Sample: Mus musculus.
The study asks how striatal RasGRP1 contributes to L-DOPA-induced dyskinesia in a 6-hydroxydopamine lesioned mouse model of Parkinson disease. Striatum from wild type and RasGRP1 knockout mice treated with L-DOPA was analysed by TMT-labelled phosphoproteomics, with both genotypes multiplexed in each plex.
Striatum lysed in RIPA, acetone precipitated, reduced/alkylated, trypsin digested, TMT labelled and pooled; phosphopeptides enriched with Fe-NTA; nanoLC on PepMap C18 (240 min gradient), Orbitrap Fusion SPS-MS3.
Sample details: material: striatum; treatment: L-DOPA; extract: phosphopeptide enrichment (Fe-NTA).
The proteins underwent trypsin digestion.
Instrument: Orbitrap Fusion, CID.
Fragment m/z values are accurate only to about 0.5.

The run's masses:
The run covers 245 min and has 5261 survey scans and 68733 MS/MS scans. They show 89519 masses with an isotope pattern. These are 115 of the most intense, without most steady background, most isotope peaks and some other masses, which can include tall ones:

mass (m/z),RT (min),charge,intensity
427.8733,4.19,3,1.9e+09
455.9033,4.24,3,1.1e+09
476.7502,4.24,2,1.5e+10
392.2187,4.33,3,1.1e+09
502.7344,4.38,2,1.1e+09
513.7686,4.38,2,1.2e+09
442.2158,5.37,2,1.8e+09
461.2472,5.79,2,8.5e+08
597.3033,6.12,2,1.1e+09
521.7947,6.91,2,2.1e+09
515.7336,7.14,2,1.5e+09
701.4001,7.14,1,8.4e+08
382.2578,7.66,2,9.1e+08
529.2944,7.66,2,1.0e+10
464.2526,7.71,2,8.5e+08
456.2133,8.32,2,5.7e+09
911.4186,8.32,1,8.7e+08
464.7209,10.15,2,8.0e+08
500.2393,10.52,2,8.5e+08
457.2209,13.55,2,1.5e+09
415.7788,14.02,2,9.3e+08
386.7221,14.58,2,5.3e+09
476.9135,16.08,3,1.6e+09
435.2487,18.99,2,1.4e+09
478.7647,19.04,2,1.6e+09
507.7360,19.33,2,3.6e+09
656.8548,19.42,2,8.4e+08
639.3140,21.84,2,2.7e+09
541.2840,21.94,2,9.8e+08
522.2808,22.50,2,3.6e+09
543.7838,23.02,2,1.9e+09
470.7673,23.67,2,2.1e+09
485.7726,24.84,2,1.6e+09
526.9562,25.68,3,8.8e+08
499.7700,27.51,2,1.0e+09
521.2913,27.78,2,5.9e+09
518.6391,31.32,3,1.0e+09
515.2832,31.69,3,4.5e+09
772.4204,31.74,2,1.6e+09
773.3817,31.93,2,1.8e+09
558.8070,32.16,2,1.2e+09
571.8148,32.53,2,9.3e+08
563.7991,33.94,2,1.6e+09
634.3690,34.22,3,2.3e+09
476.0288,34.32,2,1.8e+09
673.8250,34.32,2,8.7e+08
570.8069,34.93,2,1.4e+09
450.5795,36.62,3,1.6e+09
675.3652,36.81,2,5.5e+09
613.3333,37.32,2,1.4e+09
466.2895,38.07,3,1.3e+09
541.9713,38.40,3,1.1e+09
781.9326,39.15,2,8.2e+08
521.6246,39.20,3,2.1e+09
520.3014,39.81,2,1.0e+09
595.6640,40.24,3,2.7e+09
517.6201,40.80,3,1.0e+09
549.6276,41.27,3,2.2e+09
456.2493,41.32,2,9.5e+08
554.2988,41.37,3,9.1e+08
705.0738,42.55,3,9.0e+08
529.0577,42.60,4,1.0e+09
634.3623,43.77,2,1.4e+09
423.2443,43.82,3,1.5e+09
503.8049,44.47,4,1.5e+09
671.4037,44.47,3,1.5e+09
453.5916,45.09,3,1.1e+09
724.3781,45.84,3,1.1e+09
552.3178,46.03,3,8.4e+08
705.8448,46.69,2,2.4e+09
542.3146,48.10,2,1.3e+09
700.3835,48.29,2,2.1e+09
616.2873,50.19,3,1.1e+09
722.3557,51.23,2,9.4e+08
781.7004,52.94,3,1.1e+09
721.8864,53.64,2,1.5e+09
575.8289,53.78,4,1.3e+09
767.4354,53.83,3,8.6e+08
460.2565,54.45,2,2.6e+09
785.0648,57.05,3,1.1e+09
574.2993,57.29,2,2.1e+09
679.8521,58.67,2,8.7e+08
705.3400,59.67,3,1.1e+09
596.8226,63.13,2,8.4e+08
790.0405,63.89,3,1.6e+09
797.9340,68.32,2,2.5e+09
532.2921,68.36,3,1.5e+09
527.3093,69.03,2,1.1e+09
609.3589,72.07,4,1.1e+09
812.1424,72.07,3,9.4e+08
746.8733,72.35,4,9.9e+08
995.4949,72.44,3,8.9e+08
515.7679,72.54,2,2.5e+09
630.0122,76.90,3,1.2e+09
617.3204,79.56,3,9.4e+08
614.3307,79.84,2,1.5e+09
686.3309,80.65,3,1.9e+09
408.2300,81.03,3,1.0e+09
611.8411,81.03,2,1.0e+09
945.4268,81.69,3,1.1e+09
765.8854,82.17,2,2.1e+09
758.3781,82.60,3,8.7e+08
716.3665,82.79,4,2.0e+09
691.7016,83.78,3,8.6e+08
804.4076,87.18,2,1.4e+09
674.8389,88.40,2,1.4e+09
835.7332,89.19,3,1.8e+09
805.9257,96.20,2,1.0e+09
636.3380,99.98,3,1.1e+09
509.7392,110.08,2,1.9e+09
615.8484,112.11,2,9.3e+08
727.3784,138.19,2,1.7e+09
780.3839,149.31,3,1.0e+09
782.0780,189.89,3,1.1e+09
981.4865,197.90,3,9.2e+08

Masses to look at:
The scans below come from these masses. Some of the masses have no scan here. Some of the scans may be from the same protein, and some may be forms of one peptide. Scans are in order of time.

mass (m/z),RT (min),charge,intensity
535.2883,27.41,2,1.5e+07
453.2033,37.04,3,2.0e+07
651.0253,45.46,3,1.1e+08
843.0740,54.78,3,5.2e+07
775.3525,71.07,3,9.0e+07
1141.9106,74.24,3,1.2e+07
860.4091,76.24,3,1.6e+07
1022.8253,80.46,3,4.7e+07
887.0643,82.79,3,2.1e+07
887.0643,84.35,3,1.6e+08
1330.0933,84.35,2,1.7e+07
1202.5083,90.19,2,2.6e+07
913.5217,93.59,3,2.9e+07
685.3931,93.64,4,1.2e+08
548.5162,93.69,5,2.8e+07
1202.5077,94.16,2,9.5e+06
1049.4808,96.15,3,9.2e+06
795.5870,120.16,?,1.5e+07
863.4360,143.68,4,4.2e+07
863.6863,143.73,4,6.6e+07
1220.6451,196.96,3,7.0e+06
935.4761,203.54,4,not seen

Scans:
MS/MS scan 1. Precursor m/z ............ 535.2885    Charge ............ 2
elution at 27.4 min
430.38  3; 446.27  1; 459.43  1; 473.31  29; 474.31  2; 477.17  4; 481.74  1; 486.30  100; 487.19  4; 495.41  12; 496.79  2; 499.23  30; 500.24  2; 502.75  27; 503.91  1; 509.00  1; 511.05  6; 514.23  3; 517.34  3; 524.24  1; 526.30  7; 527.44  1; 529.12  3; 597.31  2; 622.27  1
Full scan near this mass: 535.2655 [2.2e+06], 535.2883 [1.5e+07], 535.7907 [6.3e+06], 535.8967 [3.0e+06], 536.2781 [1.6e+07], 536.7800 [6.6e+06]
Fragment annotation: none
Leading candidate: no peptide assigned

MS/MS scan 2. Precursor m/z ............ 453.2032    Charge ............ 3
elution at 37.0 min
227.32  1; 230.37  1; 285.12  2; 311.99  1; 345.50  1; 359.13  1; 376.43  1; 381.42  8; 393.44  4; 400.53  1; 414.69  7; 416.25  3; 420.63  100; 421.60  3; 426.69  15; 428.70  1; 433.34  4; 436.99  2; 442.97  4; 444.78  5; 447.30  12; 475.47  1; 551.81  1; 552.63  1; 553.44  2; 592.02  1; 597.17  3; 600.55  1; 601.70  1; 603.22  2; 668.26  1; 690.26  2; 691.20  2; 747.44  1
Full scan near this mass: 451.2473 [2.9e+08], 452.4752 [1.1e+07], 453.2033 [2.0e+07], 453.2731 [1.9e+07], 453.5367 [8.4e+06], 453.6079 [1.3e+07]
Fragment annotation: 442.97 [y3 +MHR]; 690.26 [y5 +SC[Carbamidomethyl]]; 381.42 [y6^2 +A]; 597.17 [b3 +[TMT6plex]-S[Phospho]TV]; 420.63 [precursor-98^3]; 447.30 [precursor-18^3]
Leading candidate: [TMT6plex]-S[Phospho]TVASC[Carbamidomethyl]MHR [0.65]; or [TMT6plex]-ST[Phospho]VASC[Carbamidomethyl]MHR [0.30]
The doubt is over which residue is modified.
From: Calcium/calmodulin-dependent protein kinase type II subunit alpha (Camk2a, P11798)

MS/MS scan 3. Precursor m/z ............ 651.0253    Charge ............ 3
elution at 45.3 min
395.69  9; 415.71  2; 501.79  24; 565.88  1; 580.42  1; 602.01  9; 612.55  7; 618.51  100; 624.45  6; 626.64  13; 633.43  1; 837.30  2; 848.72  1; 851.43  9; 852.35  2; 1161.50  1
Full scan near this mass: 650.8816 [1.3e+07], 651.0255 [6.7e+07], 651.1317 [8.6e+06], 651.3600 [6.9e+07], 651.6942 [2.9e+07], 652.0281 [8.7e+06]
Fragment annotation: 395.69 [y3^2 +K[TMT6plex]GK[TMT6plex]]; 501.79 [y5^2 +PD]; 1161.50 [b10]; 851.43 [b8-98]; 618.51 [precursor-98^3]; 852.35 [b8-98+i]
Leading candidate: [TMT6plex]-AAQGPAGS[Phospho]PDK[TMT6plex]GK[TMT6plex] [0.60]
From: SRC kinase signaling inhibitor 1 (Srcin1, Q9QWI6), if the peptide is right

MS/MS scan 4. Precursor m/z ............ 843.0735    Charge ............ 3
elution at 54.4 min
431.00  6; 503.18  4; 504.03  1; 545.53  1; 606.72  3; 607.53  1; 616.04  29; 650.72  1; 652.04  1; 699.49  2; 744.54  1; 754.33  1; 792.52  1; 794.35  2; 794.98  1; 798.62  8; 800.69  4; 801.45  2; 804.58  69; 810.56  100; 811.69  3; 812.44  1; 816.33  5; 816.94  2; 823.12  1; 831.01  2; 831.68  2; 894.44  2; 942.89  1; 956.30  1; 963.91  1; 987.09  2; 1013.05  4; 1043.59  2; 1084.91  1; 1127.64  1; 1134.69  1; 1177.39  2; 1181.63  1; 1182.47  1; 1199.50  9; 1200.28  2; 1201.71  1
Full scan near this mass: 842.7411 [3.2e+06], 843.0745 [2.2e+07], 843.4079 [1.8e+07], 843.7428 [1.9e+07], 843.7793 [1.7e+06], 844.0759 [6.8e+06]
Fragment annotation: 503.18 [y5]; 431.00 [y6^2 +K[TMT6plex]]; 616.04 [y10^2]; 1199.50 [b10-98]; 810.56 [precursor-98^3]; 504.03 [y5+i]
Leading candidate: [TMT6plex]-EVSGPNETSS[Phospho]PGSEK[TMT6plex]PSGSR [0.75]; or [TMT6plex]-EVSGPNETS[Phospho]SPGSEK[TMT6plex]PSGSR [0.15]; or [TMT6plex]-EVSGPNETSSPGS[Phospho]EK[TMT6plex]PSGSR [0.05]
The doubt is over which residue is modified.
From: SRC kinase signaling inhibitor 1 (Srcin1, Q9QWI6)

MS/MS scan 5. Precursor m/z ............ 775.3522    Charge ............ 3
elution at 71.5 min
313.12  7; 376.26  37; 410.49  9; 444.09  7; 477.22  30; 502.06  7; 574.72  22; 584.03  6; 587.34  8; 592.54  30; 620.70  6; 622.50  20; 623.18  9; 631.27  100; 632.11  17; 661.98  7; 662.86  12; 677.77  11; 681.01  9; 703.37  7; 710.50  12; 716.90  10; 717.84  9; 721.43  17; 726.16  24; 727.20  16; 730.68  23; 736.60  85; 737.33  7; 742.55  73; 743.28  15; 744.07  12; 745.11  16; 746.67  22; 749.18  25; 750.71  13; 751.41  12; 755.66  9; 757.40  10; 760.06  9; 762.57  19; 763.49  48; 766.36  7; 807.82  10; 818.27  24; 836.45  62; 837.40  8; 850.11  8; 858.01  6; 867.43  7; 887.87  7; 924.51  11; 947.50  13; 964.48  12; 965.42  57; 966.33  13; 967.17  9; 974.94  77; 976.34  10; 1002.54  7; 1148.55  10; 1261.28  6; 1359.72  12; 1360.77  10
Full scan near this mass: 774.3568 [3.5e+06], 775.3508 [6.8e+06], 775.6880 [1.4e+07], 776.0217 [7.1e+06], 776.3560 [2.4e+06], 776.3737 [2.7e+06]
Fragment annotation: 376.26 [y1 +K[TMT6plex]]; 477.22 [y2 +T]; 592.54 [y3 +D]; 721.43 [y4 +E]; 836.45 [y5 +D]; 965.42 [y6 +E]; 681.01 [y9^2 +T[Phospho]TI]; 749.18 [b5]; 964.48 [b7 +TN]; 1359.72 [b10 +T[Phospho]TI]; 745.11 [b11^2 +E]; 924.51 [b14^2 +DED]; 974.94 [b15^2 +T]; 703.37 [y4-18]; 1148.55 [b9-98]; 574.72 [b9-98^2]; 631.27 [b10-98^2]; 858.01 [b13-18^2]; 818.27 [b13-98^2 or y5-18]; 947.50 [b7-17 or y6-18]; 742.55 [precursor-98^3]; 837.40 [y5+i]; 966.33 [y6+i]; 1360.77 [b10+i]
Leading candidate: [TMT6plex]-ESSESTNT[Phospho]TIEDEDTK[TMT6plex] [0.65]; or [TMT6plex]-ESSESTNTT[Phospho]IEDEDTK[TMT6plex] [0.30]
The doubt is over which residue is modified.
From: Calcium/calmodulin-dependent protein kinase type II subunit alpha (Camk2a, P11798)

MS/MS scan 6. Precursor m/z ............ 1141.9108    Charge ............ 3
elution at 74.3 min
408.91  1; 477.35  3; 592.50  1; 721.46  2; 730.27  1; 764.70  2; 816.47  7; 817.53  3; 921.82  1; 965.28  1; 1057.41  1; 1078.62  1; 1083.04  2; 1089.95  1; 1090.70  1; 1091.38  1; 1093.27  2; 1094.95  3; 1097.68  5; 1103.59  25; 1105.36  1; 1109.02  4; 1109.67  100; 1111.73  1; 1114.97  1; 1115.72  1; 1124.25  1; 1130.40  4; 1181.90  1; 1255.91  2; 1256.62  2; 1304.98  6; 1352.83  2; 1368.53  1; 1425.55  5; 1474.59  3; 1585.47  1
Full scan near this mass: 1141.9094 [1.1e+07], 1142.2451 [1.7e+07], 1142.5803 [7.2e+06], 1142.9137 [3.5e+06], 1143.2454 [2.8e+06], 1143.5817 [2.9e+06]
Fragment annotation: 477.35 [y2 +TK[TMT6plex]]; 721.46 [y4 +ED]; 1474.59 [y10]; 1304.98 [y19^2]; 816.47 [b3 +[TMT6plex]-K[TMT6plex]ND]; 1255.91 [y19-98^2]; 1425.55 [b20-98^2]; 1109.67 [precursor-98^3]; 817.53 [b3+i]
Leading candidate: [TMT6plex]-K[TMT6plex]NDGVK[TMT6plex]ESSESTNTT[Phospho]IEDEDTK[TMT6plex] [0.30]; or [TMT6plex]-K[TMT6plex]NDGVK[TMT6plex]ES[Phospho]SESTNTTIEDEDTK[TMT6plex] [0.20]; or [TMT6plex]-K[TMT6plex]NDGVK[TMT6plex]ESS[Phospho]ESTNTTIEDEDTK[TMT6plex] [0.10]; or [TMT6plex]-K[TMT6plex]NDGVK[TMT6plex]ESSESTNT[Phospho]TIEDEDTK[TMT6plex] [0.10]
The doubt is over which residue is modified.
From: Calcium/calmodulin-dependent protein kinase type II subunit alpha (Camk2a, P11798), if the peptide is right

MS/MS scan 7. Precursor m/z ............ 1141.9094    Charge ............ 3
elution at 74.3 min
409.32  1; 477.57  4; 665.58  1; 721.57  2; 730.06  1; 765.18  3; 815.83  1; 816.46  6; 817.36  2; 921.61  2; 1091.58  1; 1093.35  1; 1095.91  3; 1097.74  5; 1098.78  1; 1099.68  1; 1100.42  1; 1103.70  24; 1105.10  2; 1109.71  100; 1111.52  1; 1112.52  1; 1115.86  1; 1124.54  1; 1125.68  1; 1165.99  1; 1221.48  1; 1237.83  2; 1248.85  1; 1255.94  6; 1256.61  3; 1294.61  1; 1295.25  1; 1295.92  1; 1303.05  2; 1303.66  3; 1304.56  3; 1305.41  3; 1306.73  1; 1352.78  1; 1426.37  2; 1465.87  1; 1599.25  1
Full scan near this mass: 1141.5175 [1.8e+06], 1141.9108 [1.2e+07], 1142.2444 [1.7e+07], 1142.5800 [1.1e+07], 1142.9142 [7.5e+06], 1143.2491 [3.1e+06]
Fragment annotation: 477.57 [y2 +TK[TMT6plex]]; 1304.56 [y19^2]; 816.46 [b3 +[TMT6plex]-K[TMT6plex]ND]; 1255.94 [y19-98^2]; 1303.66 [b18-98^2]; 1109.71 [precursor-98^3]; 817.36 [b3+i]
Leading candidate: [TMT6plex]-K[TMT6plex]NDGVK[TMT6plex]ESS[Phospho]ESTNTTIEDEDTK[TMT6plex] [0.20]; or [TMT6plex]-K[TMT6plex]NDGVK[TMT6plex]ES[Phospho]SESTNTTIEDEDTK[TMT6plex] [0.20]; or [TMT6plex]-K[TMT6plex]NDGVK[TMT6plex]ESSESTNTT[Phospho]IEDEDTK[TMT6plex] [0.15]; or [TMT6plex]-K[TMT6plex]NDGVK[TMT6plex]ESSES[Phospho]TNTTIEDEDTK[TMT6plex] [0.15]
The doubt is over which residue is modified.
From: Calcium/calmodulin-dependent protein kinase type II subunit alpha (Camk2a, P11798), if the peptide is right

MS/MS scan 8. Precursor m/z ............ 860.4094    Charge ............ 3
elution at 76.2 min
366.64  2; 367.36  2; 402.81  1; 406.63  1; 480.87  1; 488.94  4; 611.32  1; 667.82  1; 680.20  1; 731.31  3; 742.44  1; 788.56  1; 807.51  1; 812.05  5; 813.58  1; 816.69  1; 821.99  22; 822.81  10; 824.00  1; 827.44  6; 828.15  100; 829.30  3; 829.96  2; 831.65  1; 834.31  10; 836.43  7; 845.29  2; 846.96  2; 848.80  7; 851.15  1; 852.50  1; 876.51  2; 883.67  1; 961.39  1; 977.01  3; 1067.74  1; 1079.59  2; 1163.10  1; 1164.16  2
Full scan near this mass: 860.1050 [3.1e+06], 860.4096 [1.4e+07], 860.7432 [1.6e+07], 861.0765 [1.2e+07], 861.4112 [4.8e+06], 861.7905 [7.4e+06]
Fragment annotation: 488.94 [y6^2]; 731.31 [b5-98]; 828.15 [precursor-98^3]
Leading candidate: [TMT6plex]-ESS[Phospho]ESTNTTIEDEDTK[TMT6plex]VR [0.35]; or [TMT6plex]-ES[Phospho]SESTNTTIEDEDTK[TMT6plex]VR [0.35]; or [TMT6plex]-ESSES[Phospho]TNTTIEDEDTK[TMT6plex]VR [0.10]
The doubt is over which residue is modified.
From: Calcium/calmodulin-dependent protein kinase type II subunit alpha (Camk2a, P11798), if the peptide is right

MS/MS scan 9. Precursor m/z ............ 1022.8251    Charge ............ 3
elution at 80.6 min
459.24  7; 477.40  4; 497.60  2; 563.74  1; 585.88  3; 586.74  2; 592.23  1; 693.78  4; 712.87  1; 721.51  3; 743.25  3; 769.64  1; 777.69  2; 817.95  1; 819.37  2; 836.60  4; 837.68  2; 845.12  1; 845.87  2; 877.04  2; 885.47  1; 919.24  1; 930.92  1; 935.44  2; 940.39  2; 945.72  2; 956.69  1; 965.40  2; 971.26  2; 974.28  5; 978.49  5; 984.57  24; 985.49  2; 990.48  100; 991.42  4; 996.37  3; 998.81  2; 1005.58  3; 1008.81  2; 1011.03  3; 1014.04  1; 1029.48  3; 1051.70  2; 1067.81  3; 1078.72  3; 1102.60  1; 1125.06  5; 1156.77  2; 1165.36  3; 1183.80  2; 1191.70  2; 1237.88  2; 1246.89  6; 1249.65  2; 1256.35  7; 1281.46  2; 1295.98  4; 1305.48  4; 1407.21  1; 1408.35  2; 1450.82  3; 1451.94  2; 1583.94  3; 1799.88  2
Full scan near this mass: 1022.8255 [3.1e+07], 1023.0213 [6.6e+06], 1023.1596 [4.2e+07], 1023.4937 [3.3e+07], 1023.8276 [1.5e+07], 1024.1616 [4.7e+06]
Fragment annotation: 477.40 [y2 +TK[TMT6plex]]; 721.51 [y4 +ED]; 836.60 [y5 +D]; 965.40 [y6 +E]; 1078.72 [y7 +I]; 459.24 [b2 +[TMT6plex]-ND]; 585.88 [b7-98^2]; 777.69 [b10-18^2]; 1246.89 [b19-98^2]; 990.48 [precursor-98^3]; 837.68 [y5+i]
Leading candidate: [TMT6plex]-NDGVK[TMT6plex]ES[Phospho]SESTNTTIEDEDTK[TMT6plex] [0.60]; or [TMT6plex]-NDGVK[TMT6plex]ESS[Phospho]ESTNTTIEDEDTK[TMT6plex] [0.25]; or [TMT6plex]-NDGVK[TMT6plex]ESSES[Phospho]TNTTIEDEDTK[TMT6plex] [0.05]
The doubt is over which residue is modified.
From: Calcium/calmodulin-dependent protein kinase type II subunit alpha (Camk2a, P11798)

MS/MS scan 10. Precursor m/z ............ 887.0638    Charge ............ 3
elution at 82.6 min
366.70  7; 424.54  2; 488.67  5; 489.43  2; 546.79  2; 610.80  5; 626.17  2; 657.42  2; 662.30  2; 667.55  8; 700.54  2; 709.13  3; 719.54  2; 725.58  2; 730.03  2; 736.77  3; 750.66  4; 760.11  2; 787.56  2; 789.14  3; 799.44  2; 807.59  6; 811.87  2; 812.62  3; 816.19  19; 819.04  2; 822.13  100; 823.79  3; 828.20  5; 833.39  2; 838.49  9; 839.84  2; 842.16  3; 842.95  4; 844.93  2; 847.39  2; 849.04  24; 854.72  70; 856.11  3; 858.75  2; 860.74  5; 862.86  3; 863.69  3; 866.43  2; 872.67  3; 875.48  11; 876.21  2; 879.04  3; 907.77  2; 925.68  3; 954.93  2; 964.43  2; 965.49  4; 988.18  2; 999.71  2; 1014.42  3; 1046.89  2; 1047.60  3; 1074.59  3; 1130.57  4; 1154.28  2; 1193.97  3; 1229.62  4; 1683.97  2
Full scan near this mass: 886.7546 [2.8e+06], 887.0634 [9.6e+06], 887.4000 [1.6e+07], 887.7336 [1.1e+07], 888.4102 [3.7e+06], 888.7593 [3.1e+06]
Fragment annotation: 847.39 [y5]; 424.54 [y5^2]; 610.80 [y8^2 +EDE]; 667.55 [y9^2 +I]; 1074.59 [y7-17]; 709.13 [y10-98^2]; 799.44 [y11-98^2]; 1047.60 [b8-98]; 854.72 [precursor-98^3]
Leading candidate: [TMT6plex]-ESSESTNT[Phospho]T[Phospho]IEDEDTK[TMT6plex]VR [0.80]; or [TMT6plex]-ESSES[Phospho]TNTT[Phospho]IEDEDTK[TMT6plex]VR [0.05]
The doubt is over which residue is modified.
From: Calcium/calmodulin-dependent protein kinase type II subunit alpha (Camk2a, P11798)

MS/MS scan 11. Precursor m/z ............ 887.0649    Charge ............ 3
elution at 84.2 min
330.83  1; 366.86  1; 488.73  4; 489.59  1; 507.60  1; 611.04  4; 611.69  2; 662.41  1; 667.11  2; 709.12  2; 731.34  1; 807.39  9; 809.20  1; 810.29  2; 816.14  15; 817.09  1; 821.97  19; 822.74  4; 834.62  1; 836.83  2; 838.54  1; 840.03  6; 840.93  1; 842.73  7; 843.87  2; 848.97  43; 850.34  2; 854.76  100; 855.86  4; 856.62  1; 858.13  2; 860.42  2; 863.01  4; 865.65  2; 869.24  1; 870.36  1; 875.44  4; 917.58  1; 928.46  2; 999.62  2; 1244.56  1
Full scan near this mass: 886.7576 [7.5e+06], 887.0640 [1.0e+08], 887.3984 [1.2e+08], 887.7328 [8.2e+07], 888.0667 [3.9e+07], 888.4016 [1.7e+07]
Fragment annotation: 488.73 [y6^2]; 611.04 [y8^2 +ED]; 842.73 [b12^2]; 854.76 [precursor-98^3]
Leading candidate: [TMT6plex]-ESSESTNT[Phospho]T[Phospho]IEDEDTK[TMT6plex]VR [0.30]; or [TMT6plex]-ESSES[Phospho]TNTT[Phospho]IEDEDTK[TMT6plex]VR [0.20]; or [TMT6plex]-ESSES[Phospho]TNT[Phospho]TIEDEDTK[TMT6plex]VR [0.10]; or [TMT6plex]-ESSEST[Phospho]NTT[Phospho]IEDEDTK[TMT6plex]VR [0.10]
The doubt is over which residue is modified.
From: Calcium/calmodulin-dependent protein kinase type II subunit alpha (Camk2a, P11798), if the peptide is right

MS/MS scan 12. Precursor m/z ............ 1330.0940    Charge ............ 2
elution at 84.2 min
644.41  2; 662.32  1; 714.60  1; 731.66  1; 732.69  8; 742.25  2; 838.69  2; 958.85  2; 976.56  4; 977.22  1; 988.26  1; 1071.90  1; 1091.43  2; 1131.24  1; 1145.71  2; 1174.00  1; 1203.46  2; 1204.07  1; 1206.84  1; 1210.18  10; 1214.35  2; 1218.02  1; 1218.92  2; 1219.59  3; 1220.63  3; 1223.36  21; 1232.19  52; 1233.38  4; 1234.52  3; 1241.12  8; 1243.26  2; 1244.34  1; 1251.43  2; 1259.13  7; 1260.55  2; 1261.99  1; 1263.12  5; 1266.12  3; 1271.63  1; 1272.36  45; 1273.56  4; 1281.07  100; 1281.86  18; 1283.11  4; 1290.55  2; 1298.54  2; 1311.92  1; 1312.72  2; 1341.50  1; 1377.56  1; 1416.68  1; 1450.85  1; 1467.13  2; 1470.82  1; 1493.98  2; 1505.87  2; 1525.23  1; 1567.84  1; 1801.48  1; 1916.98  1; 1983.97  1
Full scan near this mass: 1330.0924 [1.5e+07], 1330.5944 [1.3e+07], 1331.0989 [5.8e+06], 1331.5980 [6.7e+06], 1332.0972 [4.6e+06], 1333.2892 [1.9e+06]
Fragment annotation: 732.69 [y4]; 976.56 [y6 +ED]; 1220.63 [y8 +ED]; 1243.26 [b17^2]; 1416.68 [y10-98]; 1341.50 [b10-98]; 1281.07 [precursor-98^2]
Leading candidate: [TMT6plex]-ESSES[Phospho]TNTT[Phospho]IEDEDTK[TMT6plex]VR [0.20]; or [TMT6plex]-ES[Phospho]SESTNTT[Phospho]IEDEDTK[TMT6plex]VR [0.15]; or [TMT6plex]-ESS[Phospho]ESTNTT[Phospho]IEDEDTK[TMT6plex]VR [0.10]; or [TMT6plex]-ESSES[Phospho]TNT[Phospho]TIEDEDTK[TMT6plex]VR [0.05]
The doubt is over which residue is modified.
From: Calcium/calmodulin-dependent protein kinase type II subunit alpha (Camk2a, P11798), if the peptide is right

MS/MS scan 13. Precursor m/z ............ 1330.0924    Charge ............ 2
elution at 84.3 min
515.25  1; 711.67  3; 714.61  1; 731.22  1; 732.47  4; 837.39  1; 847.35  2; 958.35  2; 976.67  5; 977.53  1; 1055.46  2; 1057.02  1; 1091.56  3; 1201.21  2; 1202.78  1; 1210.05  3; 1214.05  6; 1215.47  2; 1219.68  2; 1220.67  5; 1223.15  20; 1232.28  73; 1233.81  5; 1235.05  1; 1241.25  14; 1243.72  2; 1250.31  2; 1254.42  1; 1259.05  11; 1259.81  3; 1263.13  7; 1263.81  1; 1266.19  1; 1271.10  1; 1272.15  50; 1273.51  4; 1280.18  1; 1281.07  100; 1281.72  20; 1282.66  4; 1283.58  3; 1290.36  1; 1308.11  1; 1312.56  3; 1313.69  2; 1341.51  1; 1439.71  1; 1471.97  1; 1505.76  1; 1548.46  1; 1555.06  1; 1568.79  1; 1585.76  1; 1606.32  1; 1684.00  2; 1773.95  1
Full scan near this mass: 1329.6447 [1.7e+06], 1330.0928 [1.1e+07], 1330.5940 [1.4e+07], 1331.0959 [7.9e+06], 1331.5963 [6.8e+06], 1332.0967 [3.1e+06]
Fragment annotation: 732.47 [y4]; 976.67 [y6 +ED]; 1091.56 [y7 +D]; 1220.67 [y8 +E]; 515.25 [b3-98]; 731.22 [b5-98]; 1341.51 [b10-98]; 1585.76 [b12-98]; 1281.07 [precursor-98^2]; 977.53 [y6+i]
Leading candidate: [TMT6plex]-ESS[Phospho]EST[Phospho]NTTIEDEDTK[TMT6plex]VR [0.15]; or [TMT6plex]-ESS[Phospho]ESTNT[Phospho]TIEDEDTK[TMT6plex]VR [0.15]; or [TMT6plex]-ES[Phospho]SESTNT[Phospho]TIEDEDTK[TMT6plex]VR [0.10]; or [TMT6plex]-ES[Phospho]SEST[Phospho]NTTIEDEDTK[TMT6plex]VR [0.10]
The doubt is over which residue is modified.
From: Calcium/calmodulin-dependent protein kinase type II subunit alpha (Camk2a, P11798), if the peptide is right

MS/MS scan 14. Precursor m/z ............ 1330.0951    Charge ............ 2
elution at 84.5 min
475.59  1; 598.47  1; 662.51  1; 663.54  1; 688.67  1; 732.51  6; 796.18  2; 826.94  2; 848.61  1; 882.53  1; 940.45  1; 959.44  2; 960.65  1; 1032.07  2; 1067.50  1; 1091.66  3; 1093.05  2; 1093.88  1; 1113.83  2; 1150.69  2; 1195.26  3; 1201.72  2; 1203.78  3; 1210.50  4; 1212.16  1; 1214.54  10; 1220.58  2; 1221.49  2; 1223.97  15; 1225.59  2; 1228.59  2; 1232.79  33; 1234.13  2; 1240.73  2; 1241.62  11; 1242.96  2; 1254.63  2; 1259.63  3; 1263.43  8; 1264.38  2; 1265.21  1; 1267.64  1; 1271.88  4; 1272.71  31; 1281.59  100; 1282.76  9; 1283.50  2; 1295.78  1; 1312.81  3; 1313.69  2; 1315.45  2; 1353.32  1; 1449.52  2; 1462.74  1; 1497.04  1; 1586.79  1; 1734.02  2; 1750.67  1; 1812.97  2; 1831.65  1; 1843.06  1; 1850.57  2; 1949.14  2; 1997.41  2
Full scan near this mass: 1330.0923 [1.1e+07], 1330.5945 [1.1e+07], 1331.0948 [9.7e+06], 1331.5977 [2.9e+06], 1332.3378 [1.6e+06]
Fragment annotation: 732.51 [y4]; 1091.66 [y7 +DED]; 1220.58 [y8 +E]; 1203.78 [y8-17]; 1734.02 [y13-17]; 1228.59 [b9-98]; 1234.13 [b17-18^2]; 1281.59 [precursor-98^2]; 1221.49 [y8+i]
Leading candidate: [TMT6plex]-ES[Phospho]SES[Phospho]TNTTIEDEDTK[TMT6plex]VR [0.35]; or [TMT6plex]-ES[Phospho]S[Phospho]ESTNTTIEDEDTK[TMT6plex]VR [0.20]; or [TMT6plex]-ESS[Phospho]ES[Phospho]TNTTIEDEDTK[TMT6plex]VR [0.15]; or [TMT6plex]-ESSES[Phospho]T[Phospho]NTTIEDEDTK[TMT6plex]VR [0.05]
The doubt is over which residue is modified.
From: Calcium/calmodulin-dependent protein kinase type II subunit alpha (Camk2a, P11798), if the peptide is right

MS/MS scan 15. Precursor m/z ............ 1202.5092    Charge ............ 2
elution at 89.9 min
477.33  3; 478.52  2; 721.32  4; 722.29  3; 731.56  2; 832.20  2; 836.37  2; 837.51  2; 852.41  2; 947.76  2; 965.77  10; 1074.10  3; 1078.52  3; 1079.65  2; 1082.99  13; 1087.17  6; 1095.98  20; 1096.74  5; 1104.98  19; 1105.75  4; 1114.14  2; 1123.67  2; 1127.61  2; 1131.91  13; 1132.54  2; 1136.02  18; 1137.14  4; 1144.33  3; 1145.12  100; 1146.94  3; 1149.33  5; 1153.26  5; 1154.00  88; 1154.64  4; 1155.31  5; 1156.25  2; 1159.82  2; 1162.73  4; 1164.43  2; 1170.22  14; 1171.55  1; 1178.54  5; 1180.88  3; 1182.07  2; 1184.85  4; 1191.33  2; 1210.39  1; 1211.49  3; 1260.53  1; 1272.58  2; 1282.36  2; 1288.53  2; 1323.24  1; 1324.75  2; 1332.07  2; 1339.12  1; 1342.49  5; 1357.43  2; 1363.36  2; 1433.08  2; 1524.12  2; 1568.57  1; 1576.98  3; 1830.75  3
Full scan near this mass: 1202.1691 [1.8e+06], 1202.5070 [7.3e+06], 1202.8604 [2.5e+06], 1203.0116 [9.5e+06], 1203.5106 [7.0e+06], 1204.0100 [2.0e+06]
Fragment annotation: 477.33 [y2 +TK[TMT6plex]]; 721.32 [y4 +ED]; 836.37 [y5 +D]; 1078.52 [y7 +IE]; 1568.57 [b11]; 1162.73 [y8-17]; 1342.49 [y9-18]; 731.56 [b5-98]; 1154.00 [precursor-98^2]; 1079.65 [y7+i]
Leading candidate: [TMT6plex]-ESSES[Phospho]TNT[Phospho]TIEDEDTK[TMT6plex] [0.30]; or [TMT6plex]-ESSES[Phospho]TNTT[Phospho]IEDEDTK[TMT6plex] [0.15]; or [TMT6plex]-ESSEST[Phospho]NT[Phospho]TIEDEDTK[TMT6plex] [0.10]; or [TMT6plex]-ESSEST[Phospho]NTT[Phospho]IEDEDTK[TMT6plex] [0.05]
The doubt is over which residue is modified.
From: Calcium/calmodulin-dependent protein kinase type II subunit alpha (Camk2a, P11798), if the peptide is right

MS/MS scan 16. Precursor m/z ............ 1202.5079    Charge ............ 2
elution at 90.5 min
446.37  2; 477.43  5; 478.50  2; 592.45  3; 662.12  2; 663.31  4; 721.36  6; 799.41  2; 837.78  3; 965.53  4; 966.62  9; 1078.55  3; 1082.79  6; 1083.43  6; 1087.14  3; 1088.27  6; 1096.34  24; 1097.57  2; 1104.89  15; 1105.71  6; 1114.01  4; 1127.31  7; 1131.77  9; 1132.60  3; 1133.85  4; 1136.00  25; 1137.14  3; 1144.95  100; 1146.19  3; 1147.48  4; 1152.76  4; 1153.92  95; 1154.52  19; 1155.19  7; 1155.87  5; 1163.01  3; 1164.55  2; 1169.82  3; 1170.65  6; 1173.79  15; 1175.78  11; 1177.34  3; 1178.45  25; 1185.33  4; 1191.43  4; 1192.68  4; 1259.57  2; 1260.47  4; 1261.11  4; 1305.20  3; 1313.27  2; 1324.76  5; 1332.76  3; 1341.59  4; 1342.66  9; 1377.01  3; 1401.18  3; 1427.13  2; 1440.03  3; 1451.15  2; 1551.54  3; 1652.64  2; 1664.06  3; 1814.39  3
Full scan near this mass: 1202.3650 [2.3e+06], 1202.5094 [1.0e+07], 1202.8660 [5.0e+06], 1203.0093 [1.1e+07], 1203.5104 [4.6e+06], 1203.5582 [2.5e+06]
Fragment annotation: 477.43 [y2 +TK[TMT6plex]]; 592.45 [y3 +D]; 721.36 [y4 +E]; 965.53 [y6 +ED]; 1078.55 [y7 +I]; 1259.57 [y8 +T[Phospho]]; 446.37 [b2 +[TMT6plex]-ES]; 1342.66 [y9-18]; 1341.59 [b10-98]; 1551.54 [b11-17]; 1153.92 [precursor-98^2]
Leading candidate: [TMT6plex]-ESSES[Phospho]TNTT[Phospho]IEDEDTK[TMT6plex] [0.35]; or [TMT6plex]-ESSEST[Phospho]NTT[Phospho]IEDEDTK[TMT6plex] [0.15]; or [TMT6plex]-ESSES[Phospho]TNT[Phospho]TIEDEDTK[TMT6plex] [0.10]; or [TMT6plex]-ESSESTNT[Phospho]T[Phospho]IEDEDTK[TMT6plex] [0.10]
The doubt is over which residue is modified.
From: Calcium/calmodulin-dependent protein kinase type II subunit alpha (Camk2a, P11798), if the peptide is right

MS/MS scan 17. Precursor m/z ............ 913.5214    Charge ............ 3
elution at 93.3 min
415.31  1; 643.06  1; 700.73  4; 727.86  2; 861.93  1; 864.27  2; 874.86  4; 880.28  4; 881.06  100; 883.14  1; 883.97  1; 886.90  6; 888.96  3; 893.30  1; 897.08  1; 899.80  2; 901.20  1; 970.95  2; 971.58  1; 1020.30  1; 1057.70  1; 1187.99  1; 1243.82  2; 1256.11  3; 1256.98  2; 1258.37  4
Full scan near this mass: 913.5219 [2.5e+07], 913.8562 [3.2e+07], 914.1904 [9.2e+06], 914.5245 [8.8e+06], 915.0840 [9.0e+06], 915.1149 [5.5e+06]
Fragment annotation: 970.95 [b11-98^2]; 881.06 [precursor-98^3]
Leading candidate: [TMT6plex]-K[TMT6plex]AES[Phospho]EELEVQK[TMT6plex]PQVK[TMT6plex] [0.90]
From: SRC kinase signaling inhibitor 1 (Srcin1, Q9QWI6)

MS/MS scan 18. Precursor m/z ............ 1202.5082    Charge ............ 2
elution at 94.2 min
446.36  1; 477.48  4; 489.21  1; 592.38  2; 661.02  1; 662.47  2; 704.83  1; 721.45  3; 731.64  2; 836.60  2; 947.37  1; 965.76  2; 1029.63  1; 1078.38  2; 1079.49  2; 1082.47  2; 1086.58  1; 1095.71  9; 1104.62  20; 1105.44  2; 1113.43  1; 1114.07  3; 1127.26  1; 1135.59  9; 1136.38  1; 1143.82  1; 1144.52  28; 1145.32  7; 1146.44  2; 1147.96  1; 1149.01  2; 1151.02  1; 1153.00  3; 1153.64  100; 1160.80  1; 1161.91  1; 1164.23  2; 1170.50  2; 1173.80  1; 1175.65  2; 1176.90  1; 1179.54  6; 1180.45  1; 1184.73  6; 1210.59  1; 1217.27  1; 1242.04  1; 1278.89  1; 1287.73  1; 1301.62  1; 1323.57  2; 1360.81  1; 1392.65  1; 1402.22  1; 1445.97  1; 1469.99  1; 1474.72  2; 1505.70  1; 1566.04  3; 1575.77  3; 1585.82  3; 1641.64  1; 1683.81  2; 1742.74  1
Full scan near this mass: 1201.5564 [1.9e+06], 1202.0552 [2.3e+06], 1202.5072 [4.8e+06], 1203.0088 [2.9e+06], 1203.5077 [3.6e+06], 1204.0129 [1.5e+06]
Fragment annotation: 477.48 [y2 +TK[TMT6plex]]; 721.45 [y4 +ED]; 836.60 [y5 +D]; 965.76 [y6 +E]; 1078.38 [y7 +I]; 1179.54 [y8 +T]; 1575.77 [y11 +TNT[Phospho]]; 1683.81 [b12]; 1585.82 [b12-98]; 1153.64 [precursor-98^2]; 1079.49 [y7+i]; 1180.45 [y8+i]
Leading candidate: [TMT6plex]-ESSES[Phospho]TNT[Phospho]TIEDEDTK[TMT6plex] [0.55]; or [TMT6plex]-ESSES[Phospho]T[Phospho]NTTIEDEDTK[TMT6plex] [0.10]; or [TMT6plex]-ESSEST[Phospho]NT[Phospho]TIEDEDTK[TMT6plex] [0.10]; or [TMT6plex]-ESSES[Phospho]TNTT[Phospho]IEDEDTK[TMT6plex] [0.10]
The doubt is over which residue is modified.
From: Calcium/calmodulin-dependent protein kinase type II subunit alpha (Camk2a, P11798)

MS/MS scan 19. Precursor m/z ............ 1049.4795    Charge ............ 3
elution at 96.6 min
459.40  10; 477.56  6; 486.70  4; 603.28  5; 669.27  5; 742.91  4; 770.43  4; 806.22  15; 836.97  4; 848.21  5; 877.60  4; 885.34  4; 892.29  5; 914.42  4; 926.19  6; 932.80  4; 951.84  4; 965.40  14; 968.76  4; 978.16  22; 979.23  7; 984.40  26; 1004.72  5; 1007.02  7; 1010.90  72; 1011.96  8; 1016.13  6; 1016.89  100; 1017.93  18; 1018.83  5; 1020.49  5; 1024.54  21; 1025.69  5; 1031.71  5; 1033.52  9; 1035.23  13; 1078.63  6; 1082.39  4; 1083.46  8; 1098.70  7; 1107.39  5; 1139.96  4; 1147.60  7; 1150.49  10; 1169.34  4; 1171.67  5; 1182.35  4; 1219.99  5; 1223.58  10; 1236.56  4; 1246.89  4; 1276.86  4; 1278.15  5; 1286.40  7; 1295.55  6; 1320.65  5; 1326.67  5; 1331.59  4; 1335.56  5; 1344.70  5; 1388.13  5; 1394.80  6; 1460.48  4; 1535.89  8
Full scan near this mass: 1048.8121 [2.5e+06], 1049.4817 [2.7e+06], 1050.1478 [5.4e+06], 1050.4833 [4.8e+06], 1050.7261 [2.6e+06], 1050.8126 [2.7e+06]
Fragment annotation: 477.56 [y2 +TK[TMT6plex]]; 965.40 [y6]; 1078.63 [y7 +I]; 1394.80 [y10 +NTT]; 1344.70 [y19^2]; 984.40 [b13^2]; 1035.23 [b14^2 +T]; 1278.15 [b18^2]; 885.34 [b12-98^2]; 1107.39 [b16-98^2]; 459.40 [b2 or y2-18]; 1016.89 [precursor-98^3]
Leading candidate: [TMT6plex]-NDGVK[TMT6plex]ES[Phospho]S[Phospho]ESTNTTIEDEDTK[TMT6plex] [0.20]; or [TMT6plex]-NDGVK[TMT6plex]ESS[Phospho]ES[Phospho]TNTTIEDEDTK[TMT6plex] [0.15]; or [TMT6plex]-NDGVK[TMT6plex]ESS[Phospho]EST[Phospho]NTTIEDEDTK[TMT6plex] [0.10]; or [TMT6plex]-NDGVK[TMT6plex]ES[Phospho]SES[Phospho]TNTTIEDEDTK[TMT6plex] [0.10]
The doubt is over which residue is modified.
From: Calcium/calmodulin-dependent protein kinase type II subunit alpha (Camk2a, P11798), if the peptide is right

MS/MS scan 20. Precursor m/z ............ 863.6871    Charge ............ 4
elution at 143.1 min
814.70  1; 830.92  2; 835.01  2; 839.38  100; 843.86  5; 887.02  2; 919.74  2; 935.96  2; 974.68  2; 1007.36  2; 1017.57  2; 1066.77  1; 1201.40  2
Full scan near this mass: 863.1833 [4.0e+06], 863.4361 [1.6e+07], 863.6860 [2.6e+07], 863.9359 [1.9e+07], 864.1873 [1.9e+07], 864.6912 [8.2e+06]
Fragment annotation: none
Leading candidate: none found

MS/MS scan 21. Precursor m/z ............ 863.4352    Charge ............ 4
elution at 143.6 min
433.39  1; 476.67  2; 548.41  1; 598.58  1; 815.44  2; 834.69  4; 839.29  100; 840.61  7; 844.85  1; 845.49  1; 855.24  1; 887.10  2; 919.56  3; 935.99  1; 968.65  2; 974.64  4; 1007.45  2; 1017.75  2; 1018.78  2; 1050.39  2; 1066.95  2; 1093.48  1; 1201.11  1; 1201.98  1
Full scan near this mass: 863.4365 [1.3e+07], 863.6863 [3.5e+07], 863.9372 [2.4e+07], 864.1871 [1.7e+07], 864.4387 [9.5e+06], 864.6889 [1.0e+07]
Fragment annotation: 919.56 [y23^3]; 839.29 [precursor-98^4]
Leading candidate: [TMT6plex]-AVS[Phospho]EVVRPASTPPIMASAIK[TMT6plex]DEDDEER [0.75]; or [TMT6plex]-AVSEVVRPAST[Phospho]PPIMASAIK[TMT6plex]DEDDEER [0.05]
The doubt is over which residue is modified.
From: SRC kinase signaling inhibitor 1 (Srcin1, Q9QWI6)

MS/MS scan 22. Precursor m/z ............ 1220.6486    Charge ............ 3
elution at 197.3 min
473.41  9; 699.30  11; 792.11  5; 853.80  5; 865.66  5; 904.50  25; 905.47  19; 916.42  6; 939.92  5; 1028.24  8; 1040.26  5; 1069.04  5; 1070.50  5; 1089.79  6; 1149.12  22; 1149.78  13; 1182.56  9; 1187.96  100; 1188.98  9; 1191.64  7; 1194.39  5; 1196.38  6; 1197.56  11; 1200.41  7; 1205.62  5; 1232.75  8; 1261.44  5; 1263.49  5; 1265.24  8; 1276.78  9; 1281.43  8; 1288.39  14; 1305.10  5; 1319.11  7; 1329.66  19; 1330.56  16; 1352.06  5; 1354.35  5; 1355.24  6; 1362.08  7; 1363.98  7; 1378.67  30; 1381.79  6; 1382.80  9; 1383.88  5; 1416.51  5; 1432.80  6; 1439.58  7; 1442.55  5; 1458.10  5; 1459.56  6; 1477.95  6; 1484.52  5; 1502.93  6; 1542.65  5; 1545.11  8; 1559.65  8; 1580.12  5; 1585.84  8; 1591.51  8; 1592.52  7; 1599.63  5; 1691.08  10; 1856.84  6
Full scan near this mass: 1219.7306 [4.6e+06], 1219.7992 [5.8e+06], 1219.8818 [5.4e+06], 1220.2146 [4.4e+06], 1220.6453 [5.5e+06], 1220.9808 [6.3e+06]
Fragment annotation: 473.41 [y2 +PK[TMT6plex]]; 1149.12 [y20^2]; 1232.75 [y21^2 +S[Phospho]]; 1281.43 [y22^2 +P]; 1329.66 [y23^2 +P]; 904.50 [b6]; 1459.56 [b11]; 1182.56 [b19^2]; 1089.79 [b18-98^2]; 1545.11 [b28-98^2]; 1378.67 [y24^2 or b24-18^2]; 1187.96 [precursor-98^3]
Leading candidate: [TMT6plex]-GLDFEIPPPS[Phospho]PPLNLHELSGPAEGTPLTPK[TMT6plex] at M+1 [0.35]; or [TMT6plex]-GLDFEIPPPSPPLNLHELSGPAEGT[Phospho]PLTPK[TMT6plex] at M+1 [0.25]; or [TMT6plex]-GLDFEIPPPSPPLNLHELSGPAEGTPLT[Phospho]PK[TMT6plex] at M+1 [0.15]
The doubt is over which residue is modified.
From: SRC kinase signaling inhibitor 1 (Srcin1, Q9QWI6), if the peptide is right

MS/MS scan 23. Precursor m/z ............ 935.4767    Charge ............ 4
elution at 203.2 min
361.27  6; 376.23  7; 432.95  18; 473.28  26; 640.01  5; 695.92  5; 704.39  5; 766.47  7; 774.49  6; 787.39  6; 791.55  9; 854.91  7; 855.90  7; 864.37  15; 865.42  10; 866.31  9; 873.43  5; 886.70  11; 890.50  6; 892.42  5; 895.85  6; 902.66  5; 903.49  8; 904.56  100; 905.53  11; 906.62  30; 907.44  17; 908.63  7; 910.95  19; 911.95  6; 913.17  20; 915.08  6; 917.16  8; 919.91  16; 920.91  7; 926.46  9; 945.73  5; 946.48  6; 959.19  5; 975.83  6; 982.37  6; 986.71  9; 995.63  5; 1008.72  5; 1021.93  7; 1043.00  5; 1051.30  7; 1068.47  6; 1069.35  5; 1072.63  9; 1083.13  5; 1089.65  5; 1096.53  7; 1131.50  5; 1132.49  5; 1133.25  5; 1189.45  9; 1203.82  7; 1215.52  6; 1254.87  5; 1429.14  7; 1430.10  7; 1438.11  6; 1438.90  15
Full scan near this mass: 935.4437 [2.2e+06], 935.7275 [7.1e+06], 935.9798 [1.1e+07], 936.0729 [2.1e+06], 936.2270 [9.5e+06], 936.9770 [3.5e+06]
Fragment annotation: 376.23 [y1 +K[TMT6plex]]; 473.28 [y2 +P]; 864.37 [y5 +PLT[Phospho]]; 432.95 [y5^2]; 1189.45 [y20^2]; 791.55 [b5]; 904.56 [b6 +I]; 766.47 [y5-98]; 640.01 [y11-98^2]; 986.71 [y17-98^2]; 1089.65 [b18-98^2]; 1133.25 [b19-98^2]; 913.17 [y15-18^2 or y24-98^3]; 910.95 [precursor-98^4]; 865.42 [y5+i]; 905.53 [b6+i]
Leading candidate: [TMT6plex]-GLDFEIPPPS[Phospho]PPLNLHELSGPAEGTPLT[Phospho]PK[TMT6plex] [0.75]; or [TMT6plex]-GLDFEIPPPSPPLNLHELS[Phospho]GPAEGTPLT[Phospho]PK[TMT6plex] [0.10]
The doubt is over which residue is modified.
From: SRC kinase signaling inhibitor 1 (Srcin1, Q9QWI6)

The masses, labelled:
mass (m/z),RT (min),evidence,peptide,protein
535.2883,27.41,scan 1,unknown,-
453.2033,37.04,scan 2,[TMT6plex]-S[Phospho]TVASC[Carbamidomethyl]MHR (site uncertain),Camk2a
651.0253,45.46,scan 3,[TMT6plex]-AAQGPAGS[Phospho]PDK[TMT6plex]GK[TMT6plex] (uncertain),"Srcin1, if the peptide is right"
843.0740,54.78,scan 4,[TMT6plex]-EVSGPNETSS[Phospho]PGSEK[TMT6plex]PSGSR (site uncertain),Srcin1
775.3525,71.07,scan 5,[TMT6plex]-ESSESTNT[Phospho]TIEDEDTK[TMT6plex] (site uncertain),Camk2a
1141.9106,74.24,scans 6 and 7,[TMT6plex]-K[TMT6plex]NDGVK[TMT6plex]ESSESTNTT[Phospho]IEDEDTK[TMT6plex] (only a guess),"Camk2a, if the peptide is right"
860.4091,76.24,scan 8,[TMT6plex]-ESS[Phospho]ESTNTTIEDEDTK[TMT6plex]VR (only a guess),"Camk2a, if the peptide is right"
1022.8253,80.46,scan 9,[TMT6plex]-NDGVK[TMT6plex]ES[Phospho]SESTNTTIEDEDTK[TMT6plex] (site uncertain),Camk2a
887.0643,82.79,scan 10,[TMT6plex]-ESSESTNT[Phospho]T[Phospho]IEDEDTK[TMT6plex]VR (site uncertain),Camk2a
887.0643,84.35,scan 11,[TMT6plex]-ESSESTNT[Phospho]T[Phospho]IEDEDTK[TMT6plex]VR (only a guess),"Camk2a, if the peptide is right"
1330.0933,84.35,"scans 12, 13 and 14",[TMT6plex]-ES[Phospho]SES[Phospho]TNTTIEDEDTK[TMT6plex]VR (only a guess),"Camk2a, if the peptide is right"
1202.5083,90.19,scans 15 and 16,[TMT6plex]-ESSES[Phospho]TNTT[Phospho]IEDEDTK[TMT6plex] (only a guess),"Camk2a, if the peptide is right"
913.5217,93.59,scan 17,[TMT6plex]-K[TMT6plex]AES[Phospho]EELEVQK[TMT6plex]PQVK[TMT6plex],Srcin1
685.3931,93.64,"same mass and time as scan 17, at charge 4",[TMT6plex]-K[TMT6plex]AES[Phospho]EELEVQK[TMT6plex]PQVK[TMT6plex],Srcin1
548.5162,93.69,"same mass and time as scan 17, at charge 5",[TMT6plex]-K[TMT6plex]AES[Phospho]EELEVQK[TMT6plex]PQVK[TMT6plex],Srcin1
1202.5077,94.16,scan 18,[TMT6plex]-ESSES[Phospho]TNT[Phospho]TIEDEDTK[TMT6plex] (site uncertain),Camk2a
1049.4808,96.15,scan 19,[TMT6plex]-NDGVK[TMT6plex]ES[Phospho]S[Phospho]ESTNTTIEDEDTK[TMT6plex] (only a guess),"Camk2a, if the peptide is right"
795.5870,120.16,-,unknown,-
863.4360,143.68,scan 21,[TMT6plex]-AVS[Phospho]EVVRPASTPPIMASAIK[TMT6plex]DEDDEER (site uncertain),Srcin1
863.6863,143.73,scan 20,unknown,-
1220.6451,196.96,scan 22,[TMT6plex]-GLDFEIPPPS[Phospho]PPLNLHELSGPAEGTPLTPK[TMT6plex] at M+1 (only a guess),"Srcin1, if the peptide is right"
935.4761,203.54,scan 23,[TMT6plex]-GLDFEIPPPS[Phospho]PPLNLHELSGPAEGTPLT[Phospho]PK[TMT6plex] (site uncertain),Srcin1

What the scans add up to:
- Scans 2, 5, 9, 10 and 18: 4 peptides of Calcium/calmodulin-dependent protein kinase type II subunit alpha (Camk2a, P11798). These scans cover residues 275-283 and 324-346 of its 478 residues. Scans 6, 7, 8, 11, 12, 13, 14, 15, 16 and 19 may belong here too.
- Scans 4, 17, 21 and 23: 4 peptides of SRC kinase signaling inhibitor 1 (Srcin1, Q9QWI6). These scans cover residues 924-953, 1107-1121, 1125-1151 and 1213-1232 of its 1250 residues. Scans 3 and 22 may belong here too.